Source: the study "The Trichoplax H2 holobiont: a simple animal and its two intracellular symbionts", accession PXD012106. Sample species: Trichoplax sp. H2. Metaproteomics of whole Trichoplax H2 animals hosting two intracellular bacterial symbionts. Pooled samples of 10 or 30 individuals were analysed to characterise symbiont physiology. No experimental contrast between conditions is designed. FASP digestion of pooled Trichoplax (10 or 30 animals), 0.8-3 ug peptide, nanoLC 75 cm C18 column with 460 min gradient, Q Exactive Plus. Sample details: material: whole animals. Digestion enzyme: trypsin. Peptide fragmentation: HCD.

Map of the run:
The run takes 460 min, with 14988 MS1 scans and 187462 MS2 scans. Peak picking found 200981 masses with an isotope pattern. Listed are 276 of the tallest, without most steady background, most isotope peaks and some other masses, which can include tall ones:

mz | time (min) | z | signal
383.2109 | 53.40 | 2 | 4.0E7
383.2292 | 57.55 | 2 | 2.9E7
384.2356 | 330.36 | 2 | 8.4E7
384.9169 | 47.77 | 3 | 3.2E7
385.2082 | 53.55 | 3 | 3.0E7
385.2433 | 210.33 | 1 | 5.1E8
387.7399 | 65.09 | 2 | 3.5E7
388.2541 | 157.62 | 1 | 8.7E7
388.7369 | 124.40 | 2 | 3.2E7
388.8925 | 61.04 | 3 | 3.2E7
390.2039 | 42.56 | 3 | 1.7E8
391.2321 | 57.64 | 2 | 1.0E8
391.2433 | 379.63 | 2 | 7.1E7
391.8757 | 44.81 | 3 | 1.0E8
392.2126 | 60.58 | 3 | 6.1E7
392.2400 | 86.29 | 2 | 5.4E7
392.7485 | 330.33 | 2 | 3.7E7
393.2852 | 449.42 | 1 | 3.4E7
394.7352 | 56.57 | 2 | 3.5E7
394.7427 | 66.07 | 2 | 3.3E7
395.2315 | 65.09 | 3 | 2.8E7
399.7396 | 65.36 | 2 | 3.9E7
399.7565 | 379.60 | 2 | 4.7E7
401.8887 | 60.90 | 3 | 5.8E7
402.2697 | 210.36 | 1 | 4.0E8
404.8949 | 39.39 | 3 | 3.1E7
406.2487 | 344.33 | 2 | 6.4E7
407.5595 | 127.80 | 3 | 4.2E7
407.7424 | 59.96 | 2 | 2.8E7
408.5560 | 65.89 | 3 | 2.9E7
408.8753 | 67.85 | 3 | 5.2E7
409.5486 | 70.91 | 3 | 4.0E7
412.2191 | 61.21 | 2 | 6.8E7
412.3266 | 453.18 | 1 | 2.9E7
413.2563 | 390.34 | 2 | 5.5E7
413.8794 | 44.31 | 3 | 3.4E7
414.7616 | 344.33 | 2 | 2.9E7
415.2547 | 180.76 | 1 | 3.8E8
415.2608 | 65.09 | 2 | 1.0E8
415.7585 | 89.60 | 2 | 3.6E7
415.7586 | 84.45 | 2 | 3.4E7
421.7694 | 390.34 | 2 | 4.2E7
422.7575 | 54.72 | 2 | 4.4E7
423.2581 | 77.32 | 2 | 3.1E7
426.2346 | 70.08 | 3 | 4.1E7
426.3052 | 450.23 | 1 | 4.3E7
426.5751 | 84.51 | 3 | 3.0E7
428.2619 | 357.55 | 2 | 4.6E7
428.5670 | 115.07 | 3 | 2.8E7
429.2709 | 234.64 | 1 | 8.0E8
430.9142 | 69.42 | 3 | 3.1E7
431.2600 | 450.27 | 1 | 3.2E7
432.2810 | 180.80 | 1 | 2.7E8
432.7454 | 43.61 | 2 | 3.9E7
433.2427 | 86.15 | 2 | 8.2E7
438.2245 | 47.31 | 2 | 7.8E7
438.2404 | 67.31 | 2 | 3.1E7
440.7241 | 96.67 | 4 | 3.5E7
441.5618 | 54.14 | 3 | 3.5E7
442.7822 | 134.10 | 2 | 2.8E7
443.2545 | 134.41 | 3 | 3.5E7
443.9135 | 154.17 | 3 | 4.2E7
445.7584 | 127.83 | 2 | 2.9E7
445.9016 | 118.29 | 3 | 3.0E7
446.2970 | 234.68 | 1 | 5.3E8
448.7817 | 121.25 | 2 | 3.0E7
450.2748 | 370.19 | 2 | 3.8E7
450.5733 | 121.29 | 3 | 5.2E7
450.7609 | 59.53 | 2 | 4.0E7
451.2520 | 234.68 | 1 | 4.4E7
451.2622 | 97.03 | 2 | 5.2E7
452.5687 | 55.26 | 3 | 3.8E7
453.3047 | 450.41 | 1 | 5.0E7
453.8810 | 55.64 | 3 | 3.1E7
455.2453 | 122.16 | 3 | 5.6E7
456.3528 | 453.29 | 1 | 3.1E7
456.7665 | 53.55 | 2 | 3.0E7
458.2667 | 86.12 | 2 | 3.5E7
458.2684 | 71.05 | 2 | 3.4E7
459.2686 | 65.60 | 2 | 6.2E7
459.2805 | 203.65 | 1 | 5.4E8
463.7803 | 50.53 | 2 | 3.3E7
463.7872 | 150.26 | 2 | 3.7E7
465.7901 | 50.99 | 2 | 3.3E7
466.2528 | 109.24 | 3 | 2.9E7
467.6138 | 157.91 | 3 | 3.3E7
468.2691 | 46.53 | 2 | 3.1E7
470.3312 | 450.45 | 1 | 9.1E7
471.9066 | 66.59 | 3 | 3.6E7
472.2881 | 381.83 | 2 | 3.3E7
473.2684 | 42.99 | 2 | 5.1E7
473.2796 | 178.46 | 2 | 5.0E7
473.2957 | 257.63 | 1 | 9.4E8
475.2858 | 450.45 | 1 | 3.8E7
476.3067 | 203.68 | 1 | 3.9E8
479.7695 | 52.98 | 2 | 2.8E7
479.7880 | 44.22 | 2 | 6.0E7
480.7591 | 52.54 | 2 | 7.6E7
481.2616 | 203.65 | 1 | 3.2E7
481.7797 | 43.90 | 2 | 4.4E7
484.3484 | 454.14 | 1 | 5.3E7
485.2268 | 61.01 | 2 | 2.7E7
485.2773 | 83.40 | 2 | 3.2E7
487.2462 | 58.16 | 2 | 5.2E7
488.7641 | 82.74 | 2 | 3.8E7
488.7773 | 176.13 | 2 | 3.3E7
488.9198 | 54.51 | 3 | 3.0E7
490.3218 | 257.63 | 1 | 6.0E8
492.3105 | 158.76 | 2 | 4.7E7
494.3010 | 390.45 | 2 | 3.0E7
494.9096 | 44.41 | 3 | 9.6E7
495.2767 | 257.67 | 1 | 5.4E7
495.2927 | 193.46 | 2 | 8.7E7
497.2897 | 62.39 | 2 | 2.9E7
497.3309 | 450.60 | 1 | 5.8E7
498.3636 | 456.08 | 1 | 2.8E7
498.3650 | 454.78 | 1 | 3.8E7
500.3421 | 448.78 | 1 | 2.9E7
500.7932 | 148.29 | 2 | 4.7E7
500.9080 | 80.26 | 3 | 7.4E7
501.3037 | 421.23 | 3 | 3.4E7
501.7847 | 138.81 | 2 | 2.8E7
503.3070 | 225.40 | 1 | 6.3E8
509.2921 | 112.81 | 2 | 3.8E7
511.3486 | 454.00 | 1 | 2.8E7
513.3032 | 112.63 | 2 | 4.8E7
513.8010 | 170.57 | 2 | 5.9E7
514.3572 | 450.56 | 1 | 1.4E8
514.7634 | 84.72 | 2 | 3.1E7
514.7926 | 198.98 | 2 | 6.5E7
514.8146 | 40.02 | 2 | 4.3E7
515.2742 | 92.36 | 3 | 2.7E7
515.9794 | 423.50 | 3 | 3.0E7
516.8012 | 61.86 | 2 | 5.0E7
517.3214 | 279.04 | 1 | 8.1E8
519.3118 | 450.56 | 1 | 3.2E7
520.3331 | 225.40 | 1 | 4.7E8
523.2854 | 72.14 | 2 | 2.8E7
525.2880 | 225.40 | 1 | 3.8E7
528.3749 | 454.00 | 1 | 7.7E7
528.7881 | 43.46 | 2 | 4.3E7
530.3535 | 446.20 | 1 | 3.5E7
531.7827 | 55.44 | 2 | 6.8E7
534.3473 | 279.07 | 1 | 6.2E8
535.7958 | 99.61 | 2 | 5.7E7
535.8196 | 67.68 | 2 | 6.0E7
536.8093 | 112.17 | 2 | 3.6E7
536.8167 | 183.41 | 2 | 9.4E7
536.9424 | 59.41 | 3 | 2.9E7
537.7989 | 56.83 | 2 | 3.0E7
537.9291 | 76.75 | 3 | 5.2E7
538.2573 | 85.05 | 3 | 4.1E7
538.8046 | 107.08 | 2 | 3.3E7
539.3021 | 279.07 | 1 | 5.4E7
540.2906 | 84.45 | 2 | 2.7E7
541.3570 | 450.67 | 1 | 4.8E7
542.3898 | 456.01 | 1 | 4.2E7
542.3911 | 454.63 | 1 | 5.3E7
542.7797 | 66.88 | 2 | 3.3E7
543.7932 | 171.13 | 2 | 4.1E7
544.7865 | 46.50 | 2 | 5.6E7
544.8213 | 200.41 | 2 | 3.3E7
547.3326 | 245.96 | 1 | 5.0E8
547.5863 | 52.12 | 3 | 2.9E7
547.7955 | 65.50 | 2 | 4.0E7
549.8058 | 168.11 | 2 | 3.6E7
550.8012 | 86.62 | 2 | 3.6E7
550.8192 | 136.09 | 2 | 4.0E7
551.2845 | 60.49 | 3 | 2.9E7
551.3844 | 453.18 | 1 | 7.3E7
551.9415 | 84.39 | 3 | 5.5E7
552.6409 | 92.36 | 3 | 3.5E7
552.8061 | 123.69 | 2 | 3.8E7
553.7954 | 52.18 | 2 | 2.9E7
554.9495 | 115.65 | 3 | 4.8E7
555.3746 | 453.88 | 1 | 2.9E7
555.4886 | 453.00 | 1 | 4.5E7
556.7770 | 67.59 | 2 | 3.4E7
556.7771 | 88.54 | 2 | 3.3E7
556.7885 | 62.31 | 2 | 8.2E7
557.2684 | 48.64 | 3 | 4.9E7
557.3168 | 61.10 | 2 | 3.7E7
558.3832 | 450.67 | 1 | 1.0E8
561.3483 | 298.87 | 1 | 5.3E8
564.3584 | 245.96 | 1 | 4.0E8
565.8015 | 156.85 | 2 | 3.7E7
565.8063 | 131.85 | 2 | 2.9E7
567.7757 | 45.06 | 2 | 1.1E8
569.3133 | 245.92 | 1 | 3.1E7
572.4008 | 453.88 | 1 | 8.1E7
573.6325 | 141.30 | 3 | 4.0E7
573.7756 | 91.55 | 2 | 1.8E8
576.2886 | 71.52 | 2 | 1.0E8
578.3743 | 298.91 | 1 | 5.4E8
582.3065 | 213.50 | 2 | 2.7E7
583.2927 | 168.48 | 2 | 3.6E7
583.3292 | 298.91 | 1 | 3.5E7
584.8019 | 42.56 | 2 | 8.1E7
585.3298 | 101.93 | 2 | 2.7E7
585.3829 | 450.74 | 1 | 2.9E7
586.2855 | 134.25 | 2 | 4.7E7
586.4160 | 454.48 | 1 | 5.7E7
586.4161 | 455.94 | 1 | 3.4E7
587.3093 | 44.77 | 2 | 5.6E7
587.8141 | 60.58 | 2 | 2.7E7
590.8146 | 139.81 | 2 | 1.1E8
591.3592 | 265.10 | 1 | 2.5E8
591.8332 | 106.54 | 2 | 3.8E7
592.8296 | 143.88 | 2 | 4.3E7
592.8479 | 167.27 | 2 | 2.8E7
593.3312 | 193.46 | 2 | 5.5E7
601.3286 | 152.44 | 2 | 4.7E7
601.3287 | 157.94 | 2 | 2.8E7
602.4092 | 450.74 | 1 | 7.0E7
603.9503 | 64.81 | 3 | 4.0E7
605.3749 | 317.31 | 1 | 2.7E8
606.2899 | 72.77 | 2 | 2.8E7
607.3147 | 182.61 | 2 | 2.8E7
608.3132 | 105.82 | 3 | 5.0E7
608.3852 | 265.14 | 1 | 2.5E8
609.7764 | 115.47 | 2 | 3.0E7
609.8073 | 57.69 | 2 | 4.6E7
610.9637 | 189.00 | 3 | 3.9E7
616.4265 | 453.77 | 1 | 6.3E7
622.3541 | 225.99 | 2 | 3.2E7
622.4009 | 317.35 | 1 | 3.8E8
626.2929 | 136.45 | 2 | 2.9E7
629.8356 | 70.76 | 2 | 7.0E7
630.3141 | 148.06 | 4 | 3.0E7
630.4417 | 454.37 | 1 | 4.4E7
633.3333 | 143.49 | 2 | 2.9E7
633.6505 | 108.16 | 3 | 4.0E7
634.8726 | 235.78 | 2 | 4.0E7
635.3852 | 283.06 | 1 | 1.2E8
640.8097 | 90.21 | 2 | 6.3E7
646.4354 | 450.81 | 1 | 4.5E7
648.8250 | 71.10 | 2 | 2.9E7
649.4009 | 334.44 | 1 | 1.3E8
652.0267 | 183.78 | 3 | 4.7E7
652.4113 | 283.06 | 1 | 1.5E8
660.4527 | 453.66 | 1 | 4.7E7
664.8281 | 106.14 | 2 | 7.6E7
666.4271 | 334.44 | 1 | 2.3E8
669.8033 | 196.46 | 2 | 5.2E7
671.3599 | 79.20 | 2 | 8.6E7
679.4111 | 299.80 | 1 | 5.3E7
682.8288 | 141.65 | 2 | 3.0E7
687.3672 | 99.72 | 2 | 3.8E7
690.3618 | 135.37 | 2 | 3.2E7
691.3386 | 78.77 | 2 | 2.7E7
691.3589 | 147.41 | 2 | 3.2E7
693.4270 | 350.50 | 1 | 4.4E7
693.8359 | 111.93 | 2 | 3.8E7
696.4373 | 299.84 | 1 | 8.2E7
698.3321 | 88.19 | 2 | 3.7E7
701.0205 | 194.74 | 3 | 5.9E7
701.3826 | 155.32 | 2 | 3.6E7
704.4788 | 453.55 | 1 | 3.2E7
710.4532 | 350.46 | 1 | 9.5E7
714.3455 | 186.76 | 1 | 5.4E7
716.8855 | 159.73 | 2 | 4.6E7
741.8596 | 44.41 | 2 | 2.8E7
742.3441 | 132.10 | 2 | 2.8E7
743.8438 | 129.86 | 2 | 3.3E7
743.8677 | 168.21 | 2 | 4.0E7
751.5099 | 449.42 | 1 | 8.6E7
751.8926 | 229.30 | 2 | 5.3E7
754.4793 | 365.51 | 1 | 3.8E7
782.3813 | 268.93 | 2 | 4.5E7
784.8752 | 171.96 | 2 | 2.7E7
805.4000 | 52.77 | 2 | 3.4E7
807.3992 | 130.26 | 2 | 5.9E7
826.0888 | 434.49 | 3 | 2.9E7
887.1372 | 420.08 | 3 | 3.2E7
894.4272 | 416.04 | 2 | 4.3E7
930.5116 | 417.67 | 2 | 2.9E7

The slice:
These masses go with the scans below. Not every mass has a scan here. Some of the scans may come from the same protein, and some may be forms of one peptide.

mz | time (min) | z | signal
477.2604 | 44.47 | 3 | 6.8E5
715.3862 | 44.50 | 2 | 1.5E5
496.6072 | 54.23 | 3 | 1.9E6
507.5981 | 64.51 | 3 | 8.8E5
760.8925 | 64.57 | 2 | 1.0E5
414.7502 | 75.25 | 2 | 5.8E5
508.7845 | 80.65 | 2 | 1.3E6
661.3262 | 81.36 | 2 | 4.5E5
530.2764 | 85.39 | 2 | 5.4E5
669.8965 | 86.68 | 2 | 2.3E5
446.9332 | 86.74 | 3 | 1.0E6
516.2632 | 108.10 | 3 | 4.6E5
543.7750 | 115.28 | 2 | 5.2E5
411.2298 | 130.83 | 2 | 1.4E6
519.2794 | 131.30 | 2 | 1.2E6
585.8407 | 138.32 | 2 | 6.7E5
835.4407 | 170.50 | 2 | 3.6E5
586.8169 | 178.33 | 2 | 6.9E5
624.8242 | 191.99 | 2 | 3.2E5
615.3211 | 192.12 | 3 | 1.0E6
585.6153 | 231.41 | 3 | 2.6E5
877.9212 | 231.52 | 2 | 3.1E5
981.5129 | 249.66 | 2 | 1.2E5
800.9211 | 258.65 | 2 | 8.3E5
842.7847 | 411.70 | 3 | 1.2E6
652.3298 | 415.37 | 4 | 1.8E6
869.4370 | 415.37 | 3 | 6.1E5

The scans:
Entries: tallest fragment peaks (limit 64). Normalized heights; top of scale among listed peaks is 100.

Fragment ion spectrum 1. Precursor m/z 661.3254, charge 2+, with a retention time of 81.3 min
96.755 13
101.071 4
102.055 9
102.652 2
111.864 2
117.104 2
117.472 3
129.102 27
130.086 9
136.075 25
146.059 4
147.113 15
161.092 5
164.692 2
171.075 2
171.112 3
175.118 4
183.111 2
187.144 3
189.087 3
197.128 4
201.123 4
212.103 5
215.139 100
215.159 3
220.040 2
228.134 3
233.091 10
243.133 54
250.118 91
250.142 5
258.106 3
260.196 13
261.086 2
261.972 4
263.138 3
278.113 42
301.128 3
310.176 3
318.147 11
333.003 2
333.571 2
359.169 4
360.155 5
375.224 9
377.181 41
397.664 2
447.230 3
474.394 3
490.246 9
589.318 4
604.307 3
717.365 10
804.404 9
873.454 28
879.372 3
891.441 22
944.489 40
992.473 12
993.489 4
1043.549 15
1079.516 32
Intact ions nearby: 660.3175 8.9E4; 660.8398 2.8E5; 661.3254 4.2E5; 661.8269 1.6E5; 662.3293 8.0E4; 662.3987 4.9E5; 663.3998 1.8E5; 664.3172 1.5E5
Annotated peaks: 101.071 immonium Q, 102.055 immonium E, 129.102 y1-H2O, 130.086 y1-NH3, 147.113 y1, 215.139 a2, 243.133 b2, 260.196 y2, 375.224 y3, 490.246 y4, 589.318 y5, 717.365 y6, 804.404 y7, 891.441 y8, 992.473 y9, 1079.516 y10
Matches:
* LESTSSQVDDLK (almost certain, 99%)
Likely interfering peptide: NYVAGVVNGHYK (2+, m/z 660.84): 278.113 b2, 310.176 y2, 377.181 b3, 447.230 y3, 604.307 b6, 873.454 y8, 944.489 y9

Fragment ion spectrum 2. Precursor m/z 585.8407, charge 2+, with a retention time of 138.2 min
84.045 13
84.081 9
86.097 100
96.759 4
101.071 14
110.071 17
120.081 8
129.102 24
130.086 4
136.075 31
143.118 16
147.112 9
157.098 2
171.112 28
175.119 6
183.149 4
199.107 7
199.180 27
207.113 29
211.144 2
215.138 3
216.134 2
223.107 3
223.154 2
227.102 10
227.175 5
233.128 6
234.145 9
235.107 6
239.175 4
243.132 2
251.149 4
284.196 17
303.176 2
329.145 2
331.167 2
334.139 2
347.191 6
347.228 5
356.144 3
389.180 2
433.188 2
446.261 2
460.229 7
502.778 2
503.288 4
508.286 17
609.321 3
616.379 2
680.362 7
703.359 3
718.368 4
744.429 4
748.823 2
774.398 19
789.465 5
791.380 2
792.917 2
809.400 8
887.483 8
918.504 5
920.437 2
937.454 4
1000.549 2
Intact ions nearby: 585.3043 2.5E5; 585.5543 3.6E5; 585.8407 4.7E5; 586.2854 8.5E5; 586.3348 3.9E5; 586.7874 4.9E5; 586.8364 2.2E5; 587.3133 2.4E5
Annotated peaks: 84.045 immonium E-H2O, 84.081 immonium K-NH3, 86.097 immonium L/I, 101.071 immonium Q, 129.102 y1-H2O, 130.086 y1-NH3, 143.118 a2, 147.112 y1, 171.112 b2, 284.196 b3, 329.145 internal-AQE, 347.191 y3, 446.261 y4, 703.359 y6, 774.398 y7, 887.483 y8
Matches:
* VALIAQEVAEK (almost certain, 99%)
Likely interfering peptide: AYQEAFDLSK (2+, m/z 586.29): 234.145 y2, 235.107 b2, 347.228 y3, 609.321 y5, 680.362 y6, 809.400 y7, 937.454 y8

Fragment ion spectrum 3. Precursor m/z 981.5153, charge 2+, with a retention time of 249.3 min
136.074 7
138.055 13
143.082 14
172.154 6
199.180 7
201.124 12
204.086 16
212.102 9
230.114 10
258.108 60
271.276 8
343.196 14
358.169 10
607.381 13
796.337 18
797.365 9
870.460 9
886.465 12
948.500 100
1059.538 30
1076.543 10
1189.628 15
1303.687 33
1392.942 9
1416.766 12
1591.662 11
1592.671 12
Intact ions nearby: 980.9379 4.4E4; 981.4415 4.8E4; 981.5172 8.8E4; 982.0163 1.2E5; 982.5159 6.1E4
Annotated peaks: 212.102 internal-TQ-H2O, 230.114 internal-TQ, 358.169 internal-TQQ, 607.381 y5, 886.465 b8, 948.500 y8, 1059.538 y9-NH3, 1076.543 y9, 1189.628 y10, 1303.687 y11, 1416.766 y12
Matches:
* TSTQQLNLQPEDSFILK (highly likely, 90%)

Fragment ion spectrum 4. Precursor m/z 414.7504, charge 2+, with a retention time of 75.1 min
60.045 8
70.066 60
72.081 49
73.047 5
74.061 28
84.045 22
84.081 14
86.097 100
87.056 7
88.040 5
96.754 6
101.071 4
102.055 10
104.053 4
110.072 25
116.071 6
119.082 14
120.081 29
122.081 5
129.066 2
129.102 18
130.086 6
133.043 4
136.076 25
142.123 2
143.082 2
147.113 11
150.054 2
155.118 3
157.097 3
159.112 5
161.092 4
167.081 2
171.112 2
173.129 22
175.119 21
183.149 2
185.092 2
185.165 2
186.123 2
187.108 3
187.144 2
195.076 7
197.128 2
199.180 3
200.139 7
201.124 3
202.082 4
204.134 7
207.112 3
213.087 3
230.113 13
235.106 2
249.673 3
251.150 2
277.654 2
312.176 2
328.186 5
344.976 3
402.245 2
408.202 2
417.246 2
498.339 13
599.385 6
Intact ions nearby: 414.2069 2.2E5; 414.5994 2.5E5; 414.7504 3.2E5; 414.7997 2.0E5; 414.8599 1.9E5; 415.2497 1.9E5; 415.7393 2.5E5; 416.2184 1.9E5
Annotated peaks: 70.066 immonium P, 74.061 a1, 84.045 immonium Q-NH3, 86.097 immonium L/I, 101.071 immonium Q, 175.119 y1, 213.087 b2-NH3, 230.113 b2, 249.673 y4²⁺, 498.339 y4, 599.385 y5
Matches:
* TQTPLLR (more likely than not, 75%)

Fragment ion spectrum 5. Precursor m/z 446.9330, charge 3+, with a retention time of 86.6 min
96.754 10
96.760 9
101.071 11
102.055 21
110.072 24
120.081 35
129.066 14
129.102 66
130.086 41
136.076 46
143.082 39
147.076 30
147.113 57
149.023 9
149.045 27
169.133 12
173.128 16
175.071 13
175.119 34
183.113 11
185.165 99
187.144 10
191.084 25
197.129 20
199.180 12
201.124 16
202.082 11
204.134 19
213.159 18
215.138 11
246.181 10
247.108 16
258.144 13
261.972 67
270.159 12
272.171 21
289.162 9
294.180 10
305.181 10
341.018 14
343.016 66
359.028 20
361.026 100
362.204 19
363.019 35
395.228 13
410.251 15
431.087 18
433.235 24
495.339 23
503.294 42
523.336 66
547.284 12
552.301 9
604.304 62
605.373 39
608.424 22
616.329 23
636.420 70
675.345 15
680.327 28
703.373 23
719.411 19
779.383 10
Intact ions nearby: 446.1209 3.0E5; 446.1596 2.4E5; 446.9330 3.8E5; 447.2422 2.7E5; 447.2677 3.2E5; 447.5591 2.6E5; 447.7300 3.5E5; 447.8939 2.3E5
Annotated peaks: 129.102 y1-H2O, 130.086 y1-NH3, 147.113 y1, 204.134 y2, 305.181 y3, 362.204 y4, 410.251 b4, 495.339 a5, 523.336 b5, 547.284 y6, 604.304 y7, 608.424 a6, 636.420 b6, 703.373 y8
Matches:
* GRPVLLVGNAGTGK (almost certain, 99%)

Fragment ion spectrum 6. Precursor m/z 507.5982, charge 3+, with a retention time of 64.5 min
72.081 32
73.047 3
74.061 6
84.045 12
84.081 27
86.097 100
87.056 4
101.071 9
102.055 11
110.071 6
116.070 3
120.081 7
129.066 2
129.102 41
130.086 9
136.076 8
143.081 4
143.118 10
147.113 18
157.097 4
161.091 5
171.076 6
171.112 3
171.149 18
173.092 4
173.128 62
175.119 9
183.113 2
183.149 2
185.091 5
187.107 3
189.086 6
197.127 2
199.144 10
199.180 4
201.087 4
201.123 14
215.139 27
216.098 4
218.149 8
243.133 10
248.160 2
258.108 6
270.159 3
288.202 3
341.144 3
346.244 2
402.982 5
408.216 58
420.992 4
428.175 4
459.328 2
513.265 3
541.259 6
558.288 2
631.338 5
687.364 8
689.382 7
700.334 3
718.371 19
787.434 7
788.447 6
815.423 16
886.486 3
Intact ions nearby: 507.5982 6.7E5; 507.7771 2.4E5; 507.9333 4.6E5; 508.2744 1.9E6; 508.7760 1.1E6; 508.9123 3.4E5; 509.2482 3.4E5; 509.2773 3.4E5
Relative to scan 1, this peptide measures about 199.14 Da heavier. Shared peaks include scan 1's b2 and y1. Shifted by that mass: that scan's y2 to 459.328 (y4 here), y4 to 689.382 (y6 here), y5 to 788.447 (y7 here).
Annotated peaks: 72.081 immonium V, 74.061 y1²⁺, 84.045 immonium E-H2O, 84.081 immonium K-NH3, 86.097 immonium L/I, 101.071 immonium Q, 102.055 immonium E, 129.102 y1-H2O, 130.086 y1-NH3, 147.113 y1, 201.123 y2-NH3, 215.139 a2, 218.149 y2, 243.133 b2, 346.244 y3, 459.328 y4, 689.382 y6, 788.447 y7
Matches:
* LESTSSQVDDLKAK (almost certain, 99%)

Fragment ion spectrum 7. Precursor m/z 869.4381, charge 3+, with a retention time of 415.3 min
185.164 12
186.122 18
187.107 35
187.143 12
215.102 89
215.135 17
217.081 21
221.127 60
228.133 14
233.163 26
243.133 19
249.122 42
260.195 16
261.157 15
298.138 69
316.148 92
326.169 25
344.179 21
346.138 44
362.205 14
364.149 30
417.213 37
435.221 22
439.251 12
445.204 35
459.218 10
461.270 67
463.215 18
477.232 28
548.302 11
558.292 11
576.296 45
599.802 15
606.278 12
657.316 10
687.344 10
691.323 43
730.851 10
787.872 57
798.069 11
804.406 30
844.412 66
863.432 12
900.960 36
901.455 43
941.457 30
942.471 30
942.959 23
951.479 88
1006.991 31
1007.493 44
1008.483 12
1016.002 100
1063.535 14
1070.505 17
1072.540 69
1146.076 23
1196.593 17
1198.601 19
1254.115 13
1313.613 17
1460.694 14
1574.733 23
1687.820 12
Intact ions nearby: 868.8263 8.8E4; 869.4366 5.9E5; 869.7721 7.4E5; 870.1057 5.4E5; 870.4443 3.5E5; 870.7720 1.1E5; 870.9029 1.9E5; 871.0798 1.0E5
Annotated peaks: 187.107 a2, 215.102 b2, 217.081 internal-DT, 221.127 internal-TF-CO, 228.133 internal-IN, 233.163 internal-FL-CO, 243.133 internal-LE, 249.122 internal-TF, 260.195 y2, 261.157 internal-FL, 298.138 b3-H2O, 316.148 b3, 326.169 internal-LET-H2O, 344.179 internal-LET, 346.138 internal-DTF-H2O, 362.205 internal-TFL, 364.149 internal-DTF, 435.221 a4, 445.204 b4-H2O, 461.270 y4, 463.215 b4, 477.232 internal-DTFL, 548.302 a5, 558.292 b5-H2O, 576.296 b5, 599.802 y10²⁺, 657.316 y11²⁺, 691.323 y6, 730.851 y12²⁺, 787.872 y13²⁺, 798.069 y20³⁺, 804.406 y7, 844.412 y14²⁺, 863.432 p-H2O³⁺, 900.960 y15²⁺, 901.455 b8-H2O, 941.457 y8, 942.471 y16-H2O²⁺, 942.959 y16-NH3²⁺, 951.479 y16²⁺, 1006.991 b17-H2O²⁺, 1007.493 b17-NH3²⁺, 1016.002 b17²⁺, 1063.535 y18-H2O²⁺, 1070.505 y9, 1072.540 y18²⁺, 1146.076 y19²⁺, 1196.593 y20²⁺, 1198.601 y10, 1254.115 y21²⁺, 1460.694 y12, 1574.733 y13, 1687.820 y14
Matches:
* VDTFLETLINFDKEHIDDSNLK (almost certain, 99%)

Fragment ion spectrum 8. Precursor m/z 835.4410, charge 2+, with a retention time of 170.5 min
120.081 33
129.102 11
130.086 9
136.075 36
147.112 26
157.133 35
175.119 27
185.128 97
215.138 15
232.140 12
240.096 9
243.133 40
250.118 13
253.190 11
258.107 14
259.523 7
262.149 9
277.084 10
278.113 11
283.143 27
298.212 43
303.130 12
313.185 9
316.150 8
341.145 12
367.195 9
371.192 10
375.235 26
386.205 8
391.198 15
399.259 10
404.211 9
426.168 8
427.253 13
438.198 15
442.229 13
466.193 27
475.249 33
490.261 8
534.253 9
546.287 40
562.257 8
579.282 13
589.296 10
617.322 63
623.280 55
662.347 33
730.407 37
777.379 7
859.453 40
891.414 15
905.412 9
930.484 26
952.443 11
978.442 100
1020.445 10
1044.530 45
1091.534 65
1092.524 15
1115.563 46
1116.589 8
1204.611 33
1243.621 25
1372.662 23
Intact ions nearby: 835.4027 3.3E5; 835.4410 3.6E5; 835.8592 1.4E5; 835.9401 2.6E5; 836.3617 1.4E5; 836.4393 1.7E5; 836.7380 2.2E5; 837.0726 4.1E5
Annotated peaks: 129.102 y1-H2O, 130.086 y1-NH3, 147.112 y1, 157.133 a2, 185.128 b2, 215.138 internal-LE-CO, 240.096 internal-EQ-H2O, 243.133 internal-LE, 258.107 internal-EQ, 298.212 b3, 371.192 internal-LEQ, 386.205 y3-H2O, 399.259 a4, 404.211 y3, 427.253 b4, 442.229 internal-ALEQ, 475.249 y4, 546.287 y5, 617.322 y6, 730.407 y7, 859.453 y8, 930.484 y9, 1044.530 y10, 1115.563 y11, 1243.621 y12, 1372.662 y13
Matches:
* IALEQANAELAAAQEK (almost certain, 99%)

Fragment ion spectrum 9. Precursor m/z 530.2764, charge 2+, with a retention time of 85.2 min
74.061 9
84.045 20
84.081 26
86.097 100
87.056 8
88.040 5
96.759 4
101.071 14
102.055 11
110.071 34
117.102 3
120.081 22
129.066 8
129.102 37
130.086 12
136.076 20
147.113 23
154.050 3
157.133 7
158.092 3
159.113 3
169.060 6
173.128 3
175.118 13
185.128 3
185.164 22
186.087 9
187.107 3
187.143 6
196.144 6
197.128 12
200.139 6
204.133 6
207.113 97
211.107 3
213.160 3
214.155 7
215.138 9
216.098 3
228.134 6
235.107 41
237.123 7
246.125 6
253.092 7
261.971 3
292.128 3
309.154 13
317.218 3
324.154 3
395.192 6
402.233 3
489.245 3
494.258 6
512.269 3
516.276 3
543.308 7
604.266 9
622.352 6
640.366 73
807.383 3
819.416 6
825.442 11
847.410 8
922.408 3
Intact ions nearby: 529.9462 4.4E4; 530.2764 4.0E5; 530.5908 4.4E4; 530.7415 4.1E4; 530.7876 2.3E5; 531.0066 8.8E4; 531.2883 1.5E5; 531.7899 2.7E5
Annotated peaks: 84.045 immonium E-H2O, 84.081 immonium K-NH3, 101.071 immonium Q, 102.055 immonium E, 120.081 immonium F, 129.102 y1-H2O, 130.086 y1-NH3, 147.113 y1, 207.113 a2, 235.107 b2, 292.128 b3, 317.218 y3, 324.154 internal-PPE, 395.192 internal-PPEA, 494.258 internal-PPEAV, 543.308 y5, 622.352 y6-H2O, 640.366 y6, 825.442 y8
Matches:
* SFGQPPEAVK (almost certain, 99%)

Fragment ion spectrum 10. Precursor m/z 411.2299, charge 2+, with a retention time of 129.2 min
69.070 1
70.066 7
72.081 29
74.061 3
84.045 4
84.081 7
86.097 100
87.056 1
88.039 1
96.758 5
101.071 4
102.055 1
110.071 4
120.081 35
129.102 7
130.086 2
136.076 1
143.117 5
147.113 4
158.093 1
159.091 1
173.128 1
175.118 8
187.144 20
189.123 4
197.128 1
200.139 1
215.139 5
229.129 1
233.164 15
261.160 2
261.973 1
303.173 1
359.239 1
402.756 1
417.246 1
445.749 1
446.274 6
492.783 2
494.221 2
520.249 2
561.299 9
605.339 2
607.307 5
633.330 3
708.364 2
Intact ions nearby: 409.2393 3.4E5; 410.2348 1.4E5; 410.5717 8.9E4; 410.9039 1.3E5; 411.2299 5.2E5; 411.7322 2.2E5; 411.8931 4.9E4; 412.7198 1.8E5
Annotated peaks: 86.097 immonium L/I, 88.039 immonium D, 120.081 immonium F, 158.093 y1-NH3, 175.118 y1, 229.129 y2-NH3, 233.164 a2, 261.160 b2, 359.239 y3, 446.274 y4, 561.299 y5, 708.364 y6
Matches:
* LFDSIAR (almost certain, 99%)

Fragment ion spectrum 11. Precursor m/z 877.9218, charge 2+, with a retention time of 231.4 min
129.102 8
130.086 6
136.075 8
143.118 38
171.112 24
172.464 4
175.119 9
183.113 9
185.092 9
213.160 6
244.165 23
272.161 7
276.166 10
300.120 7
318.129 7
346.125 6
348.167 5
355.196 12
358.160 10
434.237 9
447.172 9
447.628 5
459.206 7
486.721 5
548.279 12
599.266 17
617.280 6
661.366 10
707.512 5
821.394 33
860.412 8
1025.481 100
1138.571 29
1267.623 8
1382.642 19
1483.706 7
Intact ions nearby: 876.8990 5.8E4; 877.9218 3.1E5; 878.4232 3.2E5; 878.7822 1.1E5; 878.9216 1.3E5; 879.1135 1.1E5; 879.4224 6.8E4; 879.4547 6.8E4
Annotated peaks: 143.118 a2, 171.112 b2, 175.119 y1, 244.165 a3, 272.161 b3, 276.166 y2, 300.120 internal-TTD-H2O, 318.129 internal-TTD, 346.125 internal-TDE, 355.196 b4-H2O, 358.160 internal-DEL, 434.237 y4, 447.172 internal-TTDE, 459.206 internal-TDEL, 548.279 y5, 599.266 b6-H2O, 617.280 b6, 661.366 y6, 821.394 y7, 860.412 y8-H2O, 1025.481 y9, 1138.571 y10, 1267.623 y11, 1382.642 y12, 1483.706 y13
Matches:
* AVTTDELFGC[Carbamidomethyl]INSATR (almost certain, 99%)

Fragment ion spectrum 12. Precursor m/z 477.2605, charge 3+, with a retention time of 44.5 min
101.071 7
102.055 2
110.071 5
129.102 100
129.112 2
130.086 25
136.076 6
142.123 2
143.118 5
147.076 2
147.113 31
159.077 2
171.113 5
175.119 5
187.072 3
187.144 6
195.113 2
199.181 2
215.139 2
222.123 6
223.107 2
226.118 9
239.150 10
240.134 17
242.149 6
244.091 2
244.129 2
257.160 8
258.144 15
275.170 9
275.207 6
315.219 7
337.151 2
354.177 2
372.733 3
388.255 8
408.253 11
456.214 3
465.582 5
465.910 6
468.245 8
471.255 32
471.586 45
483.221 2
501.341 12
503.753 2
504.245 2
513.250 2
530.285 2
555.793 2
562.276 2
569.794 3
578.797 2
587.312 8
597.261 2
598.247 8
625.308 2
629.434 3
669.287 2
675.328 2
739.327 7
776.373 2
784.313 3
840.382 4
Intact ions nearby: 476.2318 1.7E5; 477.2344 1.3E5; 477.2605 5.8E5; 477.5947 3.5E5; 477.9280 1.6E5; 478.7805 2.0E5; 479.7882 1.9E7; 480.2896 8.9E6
Annotated peaks: 101.071 a1, 102.055 immonium E, 129.102 y1-H2O, 130.086 y1-NH3, 147.113 y1, 159.077 internal-DA-CO, 187.072 internal-DA, 239.150 b2-H2O, 240.134 b2-NH3, 242.149 internal-IQ, 244.091 internal-NE, 244.129 internal-DK, 257.160 b2, 258.144 y2-NH3, 275.170 y2, 315.219 y5²⁺, 354.177 b3-NH3, 372.733 y6²⁺, 388.255 y3, 408.253 y7²⁺, 456.214 b8-H2O²⁺, 471.255 p-H2O³⁺, 471.586 p-NH3³⁺, 483.221 b4-NH3, 501.341 y4, 513.250 b9-NH3²⁺, 530.285 y9²⁺, 569.794 b10-NH3²⁺, 578.797 y10-NH3²⁺, 587.312 y10²⁺, 597.261 b5-H2O, 598.247 b5-NH3, 629.434 y5, 669.287 b6-NH3, 784.313 b7-NH3
Matches:
* QKNEDADKLIQK (almost certain, 99%)

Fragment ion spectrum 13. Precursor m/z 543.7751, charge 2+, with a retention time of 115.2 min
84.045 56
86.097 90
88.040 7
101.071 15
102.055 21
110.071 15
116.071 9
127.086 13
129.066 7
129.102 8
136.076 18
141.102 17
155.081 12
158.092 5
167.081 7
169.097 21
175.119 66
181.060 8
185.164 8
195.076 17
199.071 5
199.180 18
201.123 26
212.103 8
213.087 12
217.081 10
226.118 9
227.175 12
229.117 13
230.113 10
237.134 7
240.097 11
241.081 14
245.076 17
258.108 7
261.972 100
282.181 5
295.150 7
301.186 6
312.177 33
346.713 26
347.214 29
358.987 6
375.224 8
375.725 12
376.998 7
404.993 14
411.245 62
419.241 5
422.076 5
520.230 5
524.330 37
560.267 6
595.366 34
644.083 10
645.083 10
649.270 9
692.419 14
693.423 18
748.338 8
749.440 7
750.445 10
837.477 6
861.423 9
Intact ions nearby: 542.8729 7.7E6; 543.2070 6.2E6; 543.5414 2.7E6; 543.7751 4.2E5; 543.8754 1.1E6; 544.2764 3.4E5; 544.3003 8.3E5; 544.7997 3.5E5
Annotated peaks: 86.097 immonium L/I, 88.040 a1, 129.102 y1-H2O, 201.123 a2, 229.117 b2, 301.186 y3, 560.267 y6
Matches:
* DLANLSGDGPK (highly likely, 90%)
Likely interfering peptide: LIIVEGC[Carbamidomethyl]QR (2+, m/z 544.30): 175.119 y1, 227.175 b2, 520.230 y4, 649.270 y5, 748.338 y6, 861.423 y7

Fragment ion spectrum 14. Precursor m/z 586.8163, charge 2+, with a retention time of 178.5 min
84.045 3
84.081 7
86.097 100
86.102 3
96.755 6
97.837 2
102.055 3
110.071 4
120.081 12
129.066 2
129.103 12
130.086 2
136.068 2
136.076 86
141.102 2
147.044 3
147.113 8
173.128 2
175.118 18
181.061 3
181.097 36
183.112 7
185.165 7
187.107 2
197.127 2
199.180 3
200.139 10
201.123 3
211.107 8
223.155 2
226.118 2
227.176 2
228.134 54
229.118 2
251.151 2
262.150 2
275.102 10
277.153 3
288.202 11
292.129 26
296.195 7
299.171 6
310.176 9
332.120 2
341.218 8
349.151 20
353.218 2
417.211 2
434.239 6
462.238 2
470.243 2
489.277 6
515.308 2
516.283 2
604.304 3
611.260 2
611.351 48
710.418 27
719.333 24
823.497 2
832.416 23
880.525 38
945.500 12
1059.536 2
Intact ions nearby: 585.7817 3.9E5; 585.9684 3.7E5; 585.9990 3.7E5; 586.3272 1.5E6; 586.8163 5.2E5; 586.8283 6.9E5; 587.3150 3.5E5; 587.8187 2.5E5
Annotated peaks: 86.097 immonium L/I, 175.118 y1, 200.139 a2, 211.107 b2-NH3, 228.134 b2, 262.150 y2, 341.218 b3, 489.277 y4, 604.304 y5, 719.333 y6, 832.416 y7, 945.500 y8, 1059.536 y9
Matches:
* INILDDNLSR (almost certain, 99%)
Likely interfering peptide: YQGIVPPELR (2+, m/z 586.33): 288.202 y2, 292.129 b2, 349.151 b3, 462.238 b4, 611.351 y5, 710.418 y6, 823.497 y7, 880.525 y8

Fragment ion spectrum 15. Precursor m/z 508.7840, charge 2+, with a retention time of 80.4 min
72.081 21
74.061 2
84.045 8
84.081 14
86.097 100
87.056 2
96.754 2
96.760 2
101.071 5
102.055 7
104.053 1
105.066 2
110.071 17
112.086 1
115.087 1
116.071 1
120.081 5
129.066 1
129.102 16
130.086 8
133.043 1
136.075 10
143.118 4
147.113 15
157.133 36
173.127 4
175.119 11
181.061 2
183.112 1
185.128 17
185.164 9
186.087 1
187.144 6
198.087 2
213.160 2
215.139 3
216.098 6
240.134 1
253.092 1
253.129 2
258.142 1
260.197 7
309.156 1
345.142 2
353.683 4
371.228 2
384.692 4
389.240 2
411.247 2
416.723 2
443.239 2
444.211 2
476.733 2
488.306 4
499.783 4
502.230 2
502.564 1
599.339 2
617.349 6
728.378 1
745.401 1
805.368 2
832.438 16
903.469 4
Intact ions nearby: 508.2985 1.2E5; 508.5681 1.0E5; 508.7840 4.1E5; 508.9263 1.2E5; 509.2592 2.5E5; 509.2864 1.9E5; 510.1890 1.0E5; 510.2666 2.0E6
Annotated peaks: 72.081 immonium V, 84.045 immonium E-H2O, 84.081 immonium K-NH3, 86.097 immonium L/I, 101.071 immonium Q, 102.055 immonium E, 129.102 y1-H2O, 130.086 y1-NH3, 147.113 y1, 157.133 a2, 185.128 b2, 198.087 internal-SQ-H2O, 216.098 internal-SQ, 260.197 y2, 345.142 internal-SQE, 371.228 y3-H2O, 389.240 y3, 416.723 y7²⁺, 443.239 y8-H2O²⁺, 444.211 internal-SQEV, 488.306 y4, 499.783 p-H2O²⁺, 599.339 y5-H2O, 617.349 y5, 728.378 y6-NH3, 745.401 y6, 832.438 y7, 903.469 y8
Matches:
* LASQEVELK (almost certain, 99%)

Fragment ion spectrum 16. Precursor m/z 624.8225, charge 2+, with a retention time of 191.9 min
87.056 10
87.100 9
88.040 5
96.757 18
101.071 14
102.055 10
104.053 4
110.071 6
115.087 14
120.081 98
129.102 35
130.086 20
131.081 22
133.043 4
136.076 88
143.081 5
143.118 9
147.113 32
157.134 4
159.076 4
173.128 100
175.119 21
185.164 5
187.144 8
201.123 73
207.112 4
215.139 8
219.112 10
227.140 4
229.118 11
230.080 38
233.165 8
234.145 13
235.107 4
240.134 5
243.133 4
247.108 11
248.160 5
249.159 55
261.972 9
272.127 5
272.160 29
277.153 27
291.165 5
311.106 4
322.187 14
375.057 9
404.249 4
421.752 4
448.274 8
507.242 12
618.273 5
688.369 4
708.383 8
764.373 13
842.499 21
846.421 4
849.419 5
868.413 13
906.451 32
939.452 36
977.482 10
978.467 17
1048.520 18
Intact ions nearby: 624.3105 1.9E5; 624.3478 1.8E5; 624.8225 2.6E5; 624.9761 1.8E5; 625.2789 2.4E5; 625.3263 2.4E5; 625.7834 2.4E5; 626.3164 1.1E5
Annotated peaks: 129.102 y1-H2O, 130.086 y1-NH3, 133.043 immonium C(cam), 147.113 y1, 173.128 a2, 201.123 b2, 272.160 b3, 849.419 y7, 906.451 y8, 977.482 y9, 1048.520 y10
Matches:
* SLAAGGLC[Carbamidomethyl]SWVK (highly likely, 90%)

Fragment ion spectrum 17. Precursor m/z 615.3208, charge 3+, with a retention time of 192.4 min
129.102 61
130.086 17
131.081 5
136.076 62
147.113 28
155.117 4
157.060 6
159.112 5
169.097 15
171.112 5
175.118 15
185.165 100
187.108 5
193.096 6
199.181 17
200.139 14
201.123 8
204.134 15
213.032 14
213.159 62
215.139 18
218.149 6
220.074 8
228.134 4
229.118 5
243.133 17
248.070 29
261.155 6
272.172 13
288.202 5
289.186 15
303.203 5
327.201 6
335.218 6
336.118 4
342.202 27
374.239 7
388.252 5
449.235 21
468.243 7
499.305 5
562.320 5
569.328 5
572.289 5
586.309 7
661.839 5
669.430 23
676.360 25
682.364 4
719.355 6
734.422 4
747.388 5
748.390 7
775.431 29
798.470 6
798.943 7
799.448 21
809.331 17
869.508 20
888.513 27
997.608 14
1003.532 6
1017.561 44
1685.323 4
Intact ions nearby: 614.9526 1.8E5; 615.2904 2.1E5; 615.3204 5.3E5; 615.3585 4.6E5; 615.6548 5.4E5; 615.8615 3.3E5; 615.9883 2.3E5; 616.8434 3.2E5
Annotated peaks: 129.102 y1-H2O, 130.086 y1-NH3, 147.113 y1, 200.139 y2-H2O, 201.123 y2-NH3, 218.149 y2, 220.074 a2, 248.070 b2, 289.186 y3, 335.218 y7²⁺, 388.252 y4, 499.305 y10²⁺, 586.309 y16³⁺, 669.430 y7, 734.422 y14²⁺, 798.470 y8, 798.943 y15²⁺, 869.508 y9, 997.608 y10
Matches:
* SC[Carbamidomethyl]EEDLLKAEPALVAAK (almost certain, 99%)
Likely interfering peptide: VLELVNISTNK (2+, m/z 615.36): 213.159 b2, 261.155 y2, 342.202 b3, 449.235 y4, 562.320 y5, 676.360 y6, 775.431 y7, 888.513 y8, 1017.561 y9

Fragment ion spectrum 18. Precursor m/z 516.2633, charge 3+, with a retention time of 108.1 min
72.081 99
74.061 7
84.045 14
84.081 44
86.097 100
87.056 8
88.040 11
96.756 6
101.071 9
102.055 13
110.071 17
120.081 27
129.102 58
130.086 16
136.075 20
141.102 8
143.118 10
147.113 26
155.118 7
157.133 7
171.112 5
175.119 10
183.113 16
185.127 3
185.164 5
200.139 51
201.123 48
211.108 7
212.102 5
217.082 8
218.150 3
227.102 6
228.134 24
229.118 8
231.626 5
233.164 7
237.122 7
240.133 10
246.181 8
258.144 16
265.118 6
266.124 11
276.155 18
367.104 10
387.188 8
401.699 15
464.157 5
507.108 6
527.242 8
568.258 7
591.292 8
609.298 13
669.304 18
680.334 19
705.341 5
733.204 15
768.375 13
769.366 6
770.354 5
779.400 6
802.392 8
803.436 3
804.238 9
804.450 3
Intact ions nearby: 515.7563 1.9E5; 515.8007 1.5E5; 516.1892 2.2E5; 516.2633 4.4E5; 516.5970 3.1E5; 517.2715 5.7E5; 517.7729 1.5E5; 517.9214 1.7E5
Annotated peaks: 72.081 immonium V, 74.061 y1²⁺, 84.045 immonium E-H2O, 84.081 immonium K-NH3, 86.097 immonium L/I, 101.071 immonium Q, 102.055 immonium E, 110.071 immonium H, 129.102 y1-H2O, 130.086 y1-NH3, 136.075 immonium Y, 143.118 internal-AV-CO, 147.113 y1, 171.112 internal-AV, 183.113 internal-VT-H2O, 201.123 internal-VT, 231.626 b4-H2O²⁺, 237.122 internal-TY-CO, 258.144 y2-H2O, 265.118 internal-TY, 266.124 b2, 276.155 y2, 387.188 y3-H2O, 568.258 y4, 591.292 b5-H2O, 609.298 b5, 669.304 y5, 680.334 b6, 768.375 y6, 779.400 b7
Matches:
* HQLTEAVVTYEEK (almost certain, 99%)

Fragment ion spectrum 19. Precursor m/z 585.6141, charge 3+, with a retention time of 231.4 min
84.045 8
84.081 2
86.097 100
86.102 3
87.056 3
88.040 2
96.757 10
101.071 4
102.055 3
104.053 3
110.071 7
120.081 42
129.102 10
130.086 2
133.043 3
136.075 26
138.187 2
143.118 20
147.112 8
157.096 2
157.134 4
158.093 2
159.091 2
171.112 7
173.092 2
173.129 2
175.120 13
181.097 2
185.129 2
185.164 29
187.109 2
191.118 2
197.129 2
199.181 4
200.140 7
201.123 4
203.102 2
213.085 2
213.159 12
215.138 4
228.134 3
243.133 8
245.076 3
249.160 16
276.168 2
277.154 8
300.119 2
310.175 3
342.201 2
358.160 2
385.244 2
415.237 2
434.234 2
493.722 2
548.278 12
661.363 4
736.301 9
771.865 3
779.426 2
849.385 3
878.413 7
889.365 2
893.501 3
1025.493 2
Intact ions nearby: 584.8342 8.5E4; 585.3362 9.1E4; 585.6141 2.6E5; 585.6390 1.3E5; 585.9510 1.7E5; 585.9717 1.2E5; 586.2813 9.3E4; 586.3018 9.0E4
Same neutral mass as scan 11, in a different charge state and at about the same time. Shared peaks include that scan's b2, y1, y2, y4, y5, y6 and y9.
Annotated peaks: 84.045 immonium E-H2O, 86.097 immonium L/I, 87.056 immonium N, 88.040 immonium D, 102.055 immonium E, 120.081 immonium F, 133.043 immonium C(cam), 143.118 a2, 158.093 y1-NH3, 171.112 b2, 173.092 internal-AT, 173.129 internal-VT-CO, 175.120 y1, 200.140 internal-IN-CO, 201.123 internal-VT, 203.102 internal-TT, 215.138 internal-EL-CO, 228.134 internal-IN, 243.133 internal-EL, 245.076 internal-DE, 276.168 y2, 358.160 internal-DEL, 434.234 y4, 548.278 y5, 661.363 y6, 878.413 y8, 1025.493 y9
Matches:
* AVTTDELFGC[Carbamidomethyl]INSATR (highly likely, 90%)

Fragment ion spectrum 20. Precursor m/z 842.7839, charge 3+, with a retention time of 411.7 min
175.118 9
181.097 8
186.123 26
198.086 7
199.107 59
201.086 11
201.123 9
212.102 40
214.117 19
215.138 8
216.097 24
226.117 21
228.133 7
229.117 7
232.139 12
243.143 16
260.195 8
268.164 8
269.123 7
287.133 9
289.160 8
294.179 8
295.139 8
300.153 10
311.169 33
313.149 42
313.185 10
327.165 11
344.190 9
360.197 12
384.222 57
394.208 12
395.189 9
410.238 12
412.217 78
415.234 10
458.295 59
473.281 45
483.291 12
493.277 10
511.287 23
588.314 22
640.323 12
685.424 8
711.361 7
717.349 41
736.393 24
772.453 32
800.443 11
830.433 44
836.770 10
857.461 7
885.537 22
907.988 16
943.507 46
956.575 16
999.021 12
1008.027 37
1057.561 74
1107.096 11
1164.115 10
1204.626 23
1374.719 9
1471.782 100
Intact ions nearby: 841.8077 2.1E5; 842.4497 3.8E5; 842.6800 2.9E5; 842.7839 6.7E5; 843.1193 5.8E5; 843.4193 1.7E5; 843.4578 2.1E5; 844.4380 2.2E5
Annotated peaks: 175.118 y1, 181.097 b2-H2O, 186.123 internal-NV-CO, 198.086 internal-TN-H2O, 199.107 b2, 201.086 internal-EA, 201.123 internal-VE-CO, 212.102 internal-PN, 214.117 internal-NV, 216.097 internal-TN, 228.133 internal-NL, 229.117 internal-VE, 232.139 y2, 243.143 internal-NK, 268.164 internal-PGL, 269.123 internal-ATN-H2O, 287.133 internal-ATN, 295.139 b3-H2O, 300.153 internal-VEA, 311.169 internal-PNV, 313.149 b3, 313.185 internal-NVV, 344.190 internal-TNK, 360.197 y3, 384.222 a4, 394.208 b4-H2O, 395.189 b4-NH3, 410.238 internal-PNVV, 412.217 b4, 415.234 internal-PGLF, 473.281 y4, 483.291 a5, 493.277 b5-H2O, 511.287 b5, 640.323 b6, 711.361 b7, 717.349 y6, 736.393 y13²⁺, 800.443 y14²⁺, 830.433 y7, 836.770 p-NH3³⁺, 857.461 y15²⁺, 907.988 y16²⁺, 999.021 y18-H2O²⁺, 1008.027 y18²⁺, 1057.561 y9, 1107.096 y20²⁺, 1164.115 y21²⁺, 1204.626 y10, 1374.719 y12, 1471.782 y13
Matches:
* TPNVVEATNKPGLFNLLEDIQGR at M+1 (almost certain, 99%)

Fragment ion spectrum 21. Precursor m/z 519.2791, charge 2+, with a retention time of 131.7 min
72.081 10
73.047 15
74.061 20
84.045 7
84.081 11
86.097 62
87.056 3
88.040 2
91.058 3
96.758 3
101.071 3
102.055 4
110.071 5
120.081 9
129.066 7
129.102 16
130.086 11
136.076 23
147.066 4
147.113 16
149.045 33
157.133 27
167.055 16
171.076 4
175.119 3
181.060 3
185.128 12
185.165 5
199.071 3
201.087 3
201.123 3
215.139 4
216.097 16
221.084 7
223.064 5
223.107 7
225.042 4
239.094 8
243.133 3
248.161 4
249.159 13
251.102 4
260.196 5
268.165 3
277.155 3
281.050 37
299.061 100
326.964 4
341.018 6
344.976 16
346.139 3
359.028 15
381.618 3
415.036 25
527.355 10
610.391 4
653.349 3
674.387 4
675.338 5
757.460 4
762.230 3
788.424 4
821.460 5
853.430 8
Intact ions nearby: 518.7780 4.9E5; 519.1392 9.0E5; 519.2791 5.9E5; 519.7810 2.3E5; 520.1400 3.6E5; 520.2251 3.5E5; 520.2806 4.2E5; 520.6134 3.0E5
Annotated peaks: 74.061 a1, 84.081 immonium K-NH3, 86.097 immonium L/I, 87.056 immonium N, 120.081 immonium F, 129.102 y1-H2O, 130.086 y1-NH3, 147.113 y1, 199.071 b2-NH3, 216.097 b2, 260.196 y2, 268.165 internal-GPL, 346.139 b3-NH3, 527.355 y5, 610.391 y6-CH4SO, 674.387 y6, 757.460 y7-CH4SO, 821.460 y7
Matches:
* TNFM[Oxidation]GPLIK at M+1 (more likely than not, 80%)
* ALAEYLETK (less likely, 15%)

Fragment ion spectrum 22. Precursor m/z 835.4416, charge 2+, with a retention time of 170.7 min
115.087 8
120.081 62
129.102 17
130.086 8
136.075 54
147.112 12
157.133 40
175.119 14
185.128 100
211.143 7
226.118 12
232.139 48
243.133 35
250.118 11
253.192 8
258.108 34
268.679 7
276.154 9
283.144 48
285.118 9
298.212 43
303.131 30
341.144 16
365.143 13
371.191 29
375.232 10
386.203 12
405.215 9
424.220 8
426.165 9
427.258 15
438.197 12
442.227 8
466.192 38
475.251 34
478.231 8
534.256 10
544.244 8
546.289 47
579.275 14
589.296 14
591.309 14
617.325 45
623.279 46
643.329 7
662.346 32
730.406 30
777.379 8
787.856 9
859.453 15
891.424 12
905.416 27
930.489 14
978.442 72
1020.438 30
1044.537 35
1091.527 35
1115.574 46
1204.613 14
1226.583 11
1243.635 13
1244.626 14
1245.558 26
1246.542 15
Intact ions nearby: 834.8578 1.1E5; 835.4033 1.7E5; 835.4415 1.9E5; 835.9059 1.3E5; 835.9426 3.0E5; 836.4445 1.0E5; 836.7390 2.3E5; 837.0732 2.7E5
The same precursor as scan 8 and at about the same time. The peaks in common include that scan's y5, y6, y7, y8, y9, y10, y11 and y12.
Annotated peaks: 129.102 y1-H2O, 130.086 y1-NH3, 147.112 y1, 157.133 a2, 185.128 b2, 276.154 y2, 298.212 b3, 371.191 internal-LEQ, 386.203 y3-H2O, 427.258 b4, 442.227 internal-ALEQ, 475.251 y4, 546.289 y5, 617.325 y6, 730.406 y7, 859.453 y8, 930.489 y9, 1044.537 y10, 1115.574 y11, 1226.583 y12-NH3, 1243.635 y12
Matches:
* IALEQANAELAAAQEK (almost certain, 99%)

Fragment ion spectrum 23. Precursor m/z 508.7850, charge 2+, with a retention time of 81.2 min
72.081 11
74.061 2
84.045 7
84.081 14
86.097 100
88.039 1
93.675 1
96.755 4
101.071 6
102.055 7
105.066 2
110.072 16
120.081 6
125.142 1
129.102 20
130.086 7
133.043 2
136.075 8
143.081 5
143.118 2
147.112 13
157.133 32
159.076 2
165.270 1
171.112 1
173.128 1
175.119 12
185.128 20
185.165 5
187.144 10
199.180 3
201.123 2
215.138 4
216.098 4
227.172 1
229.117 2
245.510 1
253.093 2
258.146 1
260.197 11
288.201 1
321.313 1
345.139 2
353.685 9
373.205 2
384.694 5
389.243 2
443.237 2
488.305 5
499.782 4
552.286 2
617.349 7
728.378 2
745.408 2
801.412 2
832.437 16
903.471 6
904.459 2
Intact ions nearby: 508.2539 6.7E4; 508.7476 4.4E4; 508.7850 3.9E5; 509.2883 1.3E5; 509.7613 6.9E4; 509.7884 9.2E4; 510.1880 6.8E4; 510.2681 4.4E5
The same precursor as scan 15. Shared peaks include that scan's y1, y2, y3, y4, y5, y6, y7 and y8.
Annotated peaks: 72.081 immonium V, 84.045 immonium E-H2O, 84.081 immonium K-NH3, 86.097 immonium L/I, 101.071 immonium Q, 102.055 immonium E, 129.102 y1-H2O, 130.086 y1-NH3, 147.112 y1, 157.133 a2, 159.076 internal-AS, 185.128 b2, 201.123 internal-EV-CO, 216.098 internal-SQ, 229.117 internal-EV, 260.197 y2, 345.139 internal-SQE, 373.205 y6²⁺, 389.243 y3, 443.237 y8-H2O²⁺, 488.305 y4, 499.782 p-H2O²⁺, 617.349 y5, 728.378 y6-NH3, 745.408 y6, 832.437 y7, 903.471 y8
Matches:
* LASQEVELK (almost certain, 99%)

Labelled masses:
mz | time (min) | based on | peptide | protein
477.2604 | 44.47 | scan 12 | QKNEDADKLIQK | AAA+ ATPase domain-containing protein (B3RPT9)
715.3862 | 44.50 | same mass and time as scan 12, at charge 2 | QKNEDADKLIQK | AAA+ ATPase domain-containing protein (B3RPT9)
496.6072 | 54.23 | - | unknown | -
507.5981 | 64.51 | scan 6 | LESTSSQVDDLKAK | AAA+ ATPase domain-containing protein (B3RPT9)
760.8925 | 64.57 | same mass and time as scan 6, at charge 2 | LESTSSQVDDLKAK | AAA+ ATPase domain-containing protein (B3RPT9)
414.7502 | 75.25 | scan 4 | TQTPLLR (uncertain) | AAA+ ATPase domain-containing protein (B3RPT9), if the peptide is right
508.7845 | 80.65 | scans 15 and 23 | LASQEVELK | AAA+ ATPase domain-containing protein (B3RPT9)
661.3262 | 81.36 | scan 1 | LESTSSQVDDLK | AAA+ ATPase domain-containing protein (B3RPT9)
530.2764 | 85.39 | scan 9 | SFGQPPEAVK | AAA+ ATPase domain-containing protein (B3RPT9)
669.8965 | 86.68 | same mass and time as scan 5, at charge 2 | GRPVLLVGNAGTGK | AAA+ ATPase domain-containing protein (B3RPT9)
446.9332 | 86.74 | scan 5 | GRPVLLVGNAGTGK | AAA+ ATPase domain-containing protein (B3RPT9)
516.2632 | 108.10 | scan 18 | HQLTEAVVTYEEK | AAA+ ATPase domain-containing protein (B3RPT9)
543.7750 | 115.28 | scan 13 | DLANLSGDGPK | AAA+ ATPase domain-containing protein (B3RPT9)
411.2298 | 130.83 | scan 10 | LFDSIAR | AAA+ ATPase domain-containing protein (B3RPT9)
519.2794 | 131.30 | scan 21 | TNFM[Oxidation]GPLIK at M+1 (uncertain) | MAM domain-containing protein (B3S5U0), if the peptide is right
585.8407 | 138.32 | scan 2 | VALIAQEVAEK | AAA+ ATPase domain-containing protein (B3RPT9)
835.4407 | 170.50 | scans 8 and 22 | IALEQANAELAAAQEK | AAA+ ATPase domain-containing protein (B3RPT9)
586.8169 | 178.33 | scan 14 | INILDDNLSR | AAA+ ATPase domain-containing protein (B3RPT9)
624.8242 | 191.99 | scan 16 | SLAAGGLC[Carbamidomethyl]SWVK | AAA+ ATPase domain-containing protein (B3RPT9)
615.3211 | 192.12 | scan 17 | SC[Carbamidomethyl]EEDLLKAEPALVAAK | AAA+ ATPase domain-containing protein (B3RPT9)
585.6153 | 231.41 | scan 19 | AVTTDELFGC[Carbamidomethyl]INSATR | AAA+ ATPase domain-containing protein (B3RPT9)
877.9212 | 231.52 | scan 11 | AVTTDELFGC[Carbamidomethyl]INSATR | AAA+ ATPase domain-containing protein (B3RPT9)
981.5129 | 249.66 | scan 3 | TSTQQLNLQPEDSFILK | AAA+ ATPase domain-containing protein (B3RPT9)
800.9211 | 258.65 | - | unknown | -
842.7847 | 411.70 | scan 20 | TPNVVEATNKPGLFNLLEDIQGR at M+1 | AAA+ ATPase domain-containing protein (B3RPT9)
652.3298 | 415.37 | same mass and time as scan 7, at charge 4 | VDTFLETLINFDKEHIDDSNLK | AAA+ ATPase domain-containing protein (B3RPT9)
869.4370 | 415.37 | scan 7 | VDTFLETLINFDKEHIDDSNLK | AAA+ ATPase domain-containing protein (B3RPT9)

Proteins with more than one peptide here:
- Scans 1, 2, 3, 5, 6, 7, 8, 9, 10, 11, 12, 13, 14, 15, 16, 17, 18, 19, 20, 22 and 23: 18 peptides of AAA+ ATPase domain-containing protein (TRIADDRAFT_20411, B3RPT9, Trichoplax adhaerens). These scans cover residues 1540-1562, 1612-1618, 1673-1685, 2097-2113, 2164-2179, 2192-2202, 2451-2464, 3054-3088, 3110-3120, 3123-3139, 3155-3164, 3196-3217, 3237-3248, 3265-3280 and 3288-3297 of its 4464 residues. Scan 4 may belong here too.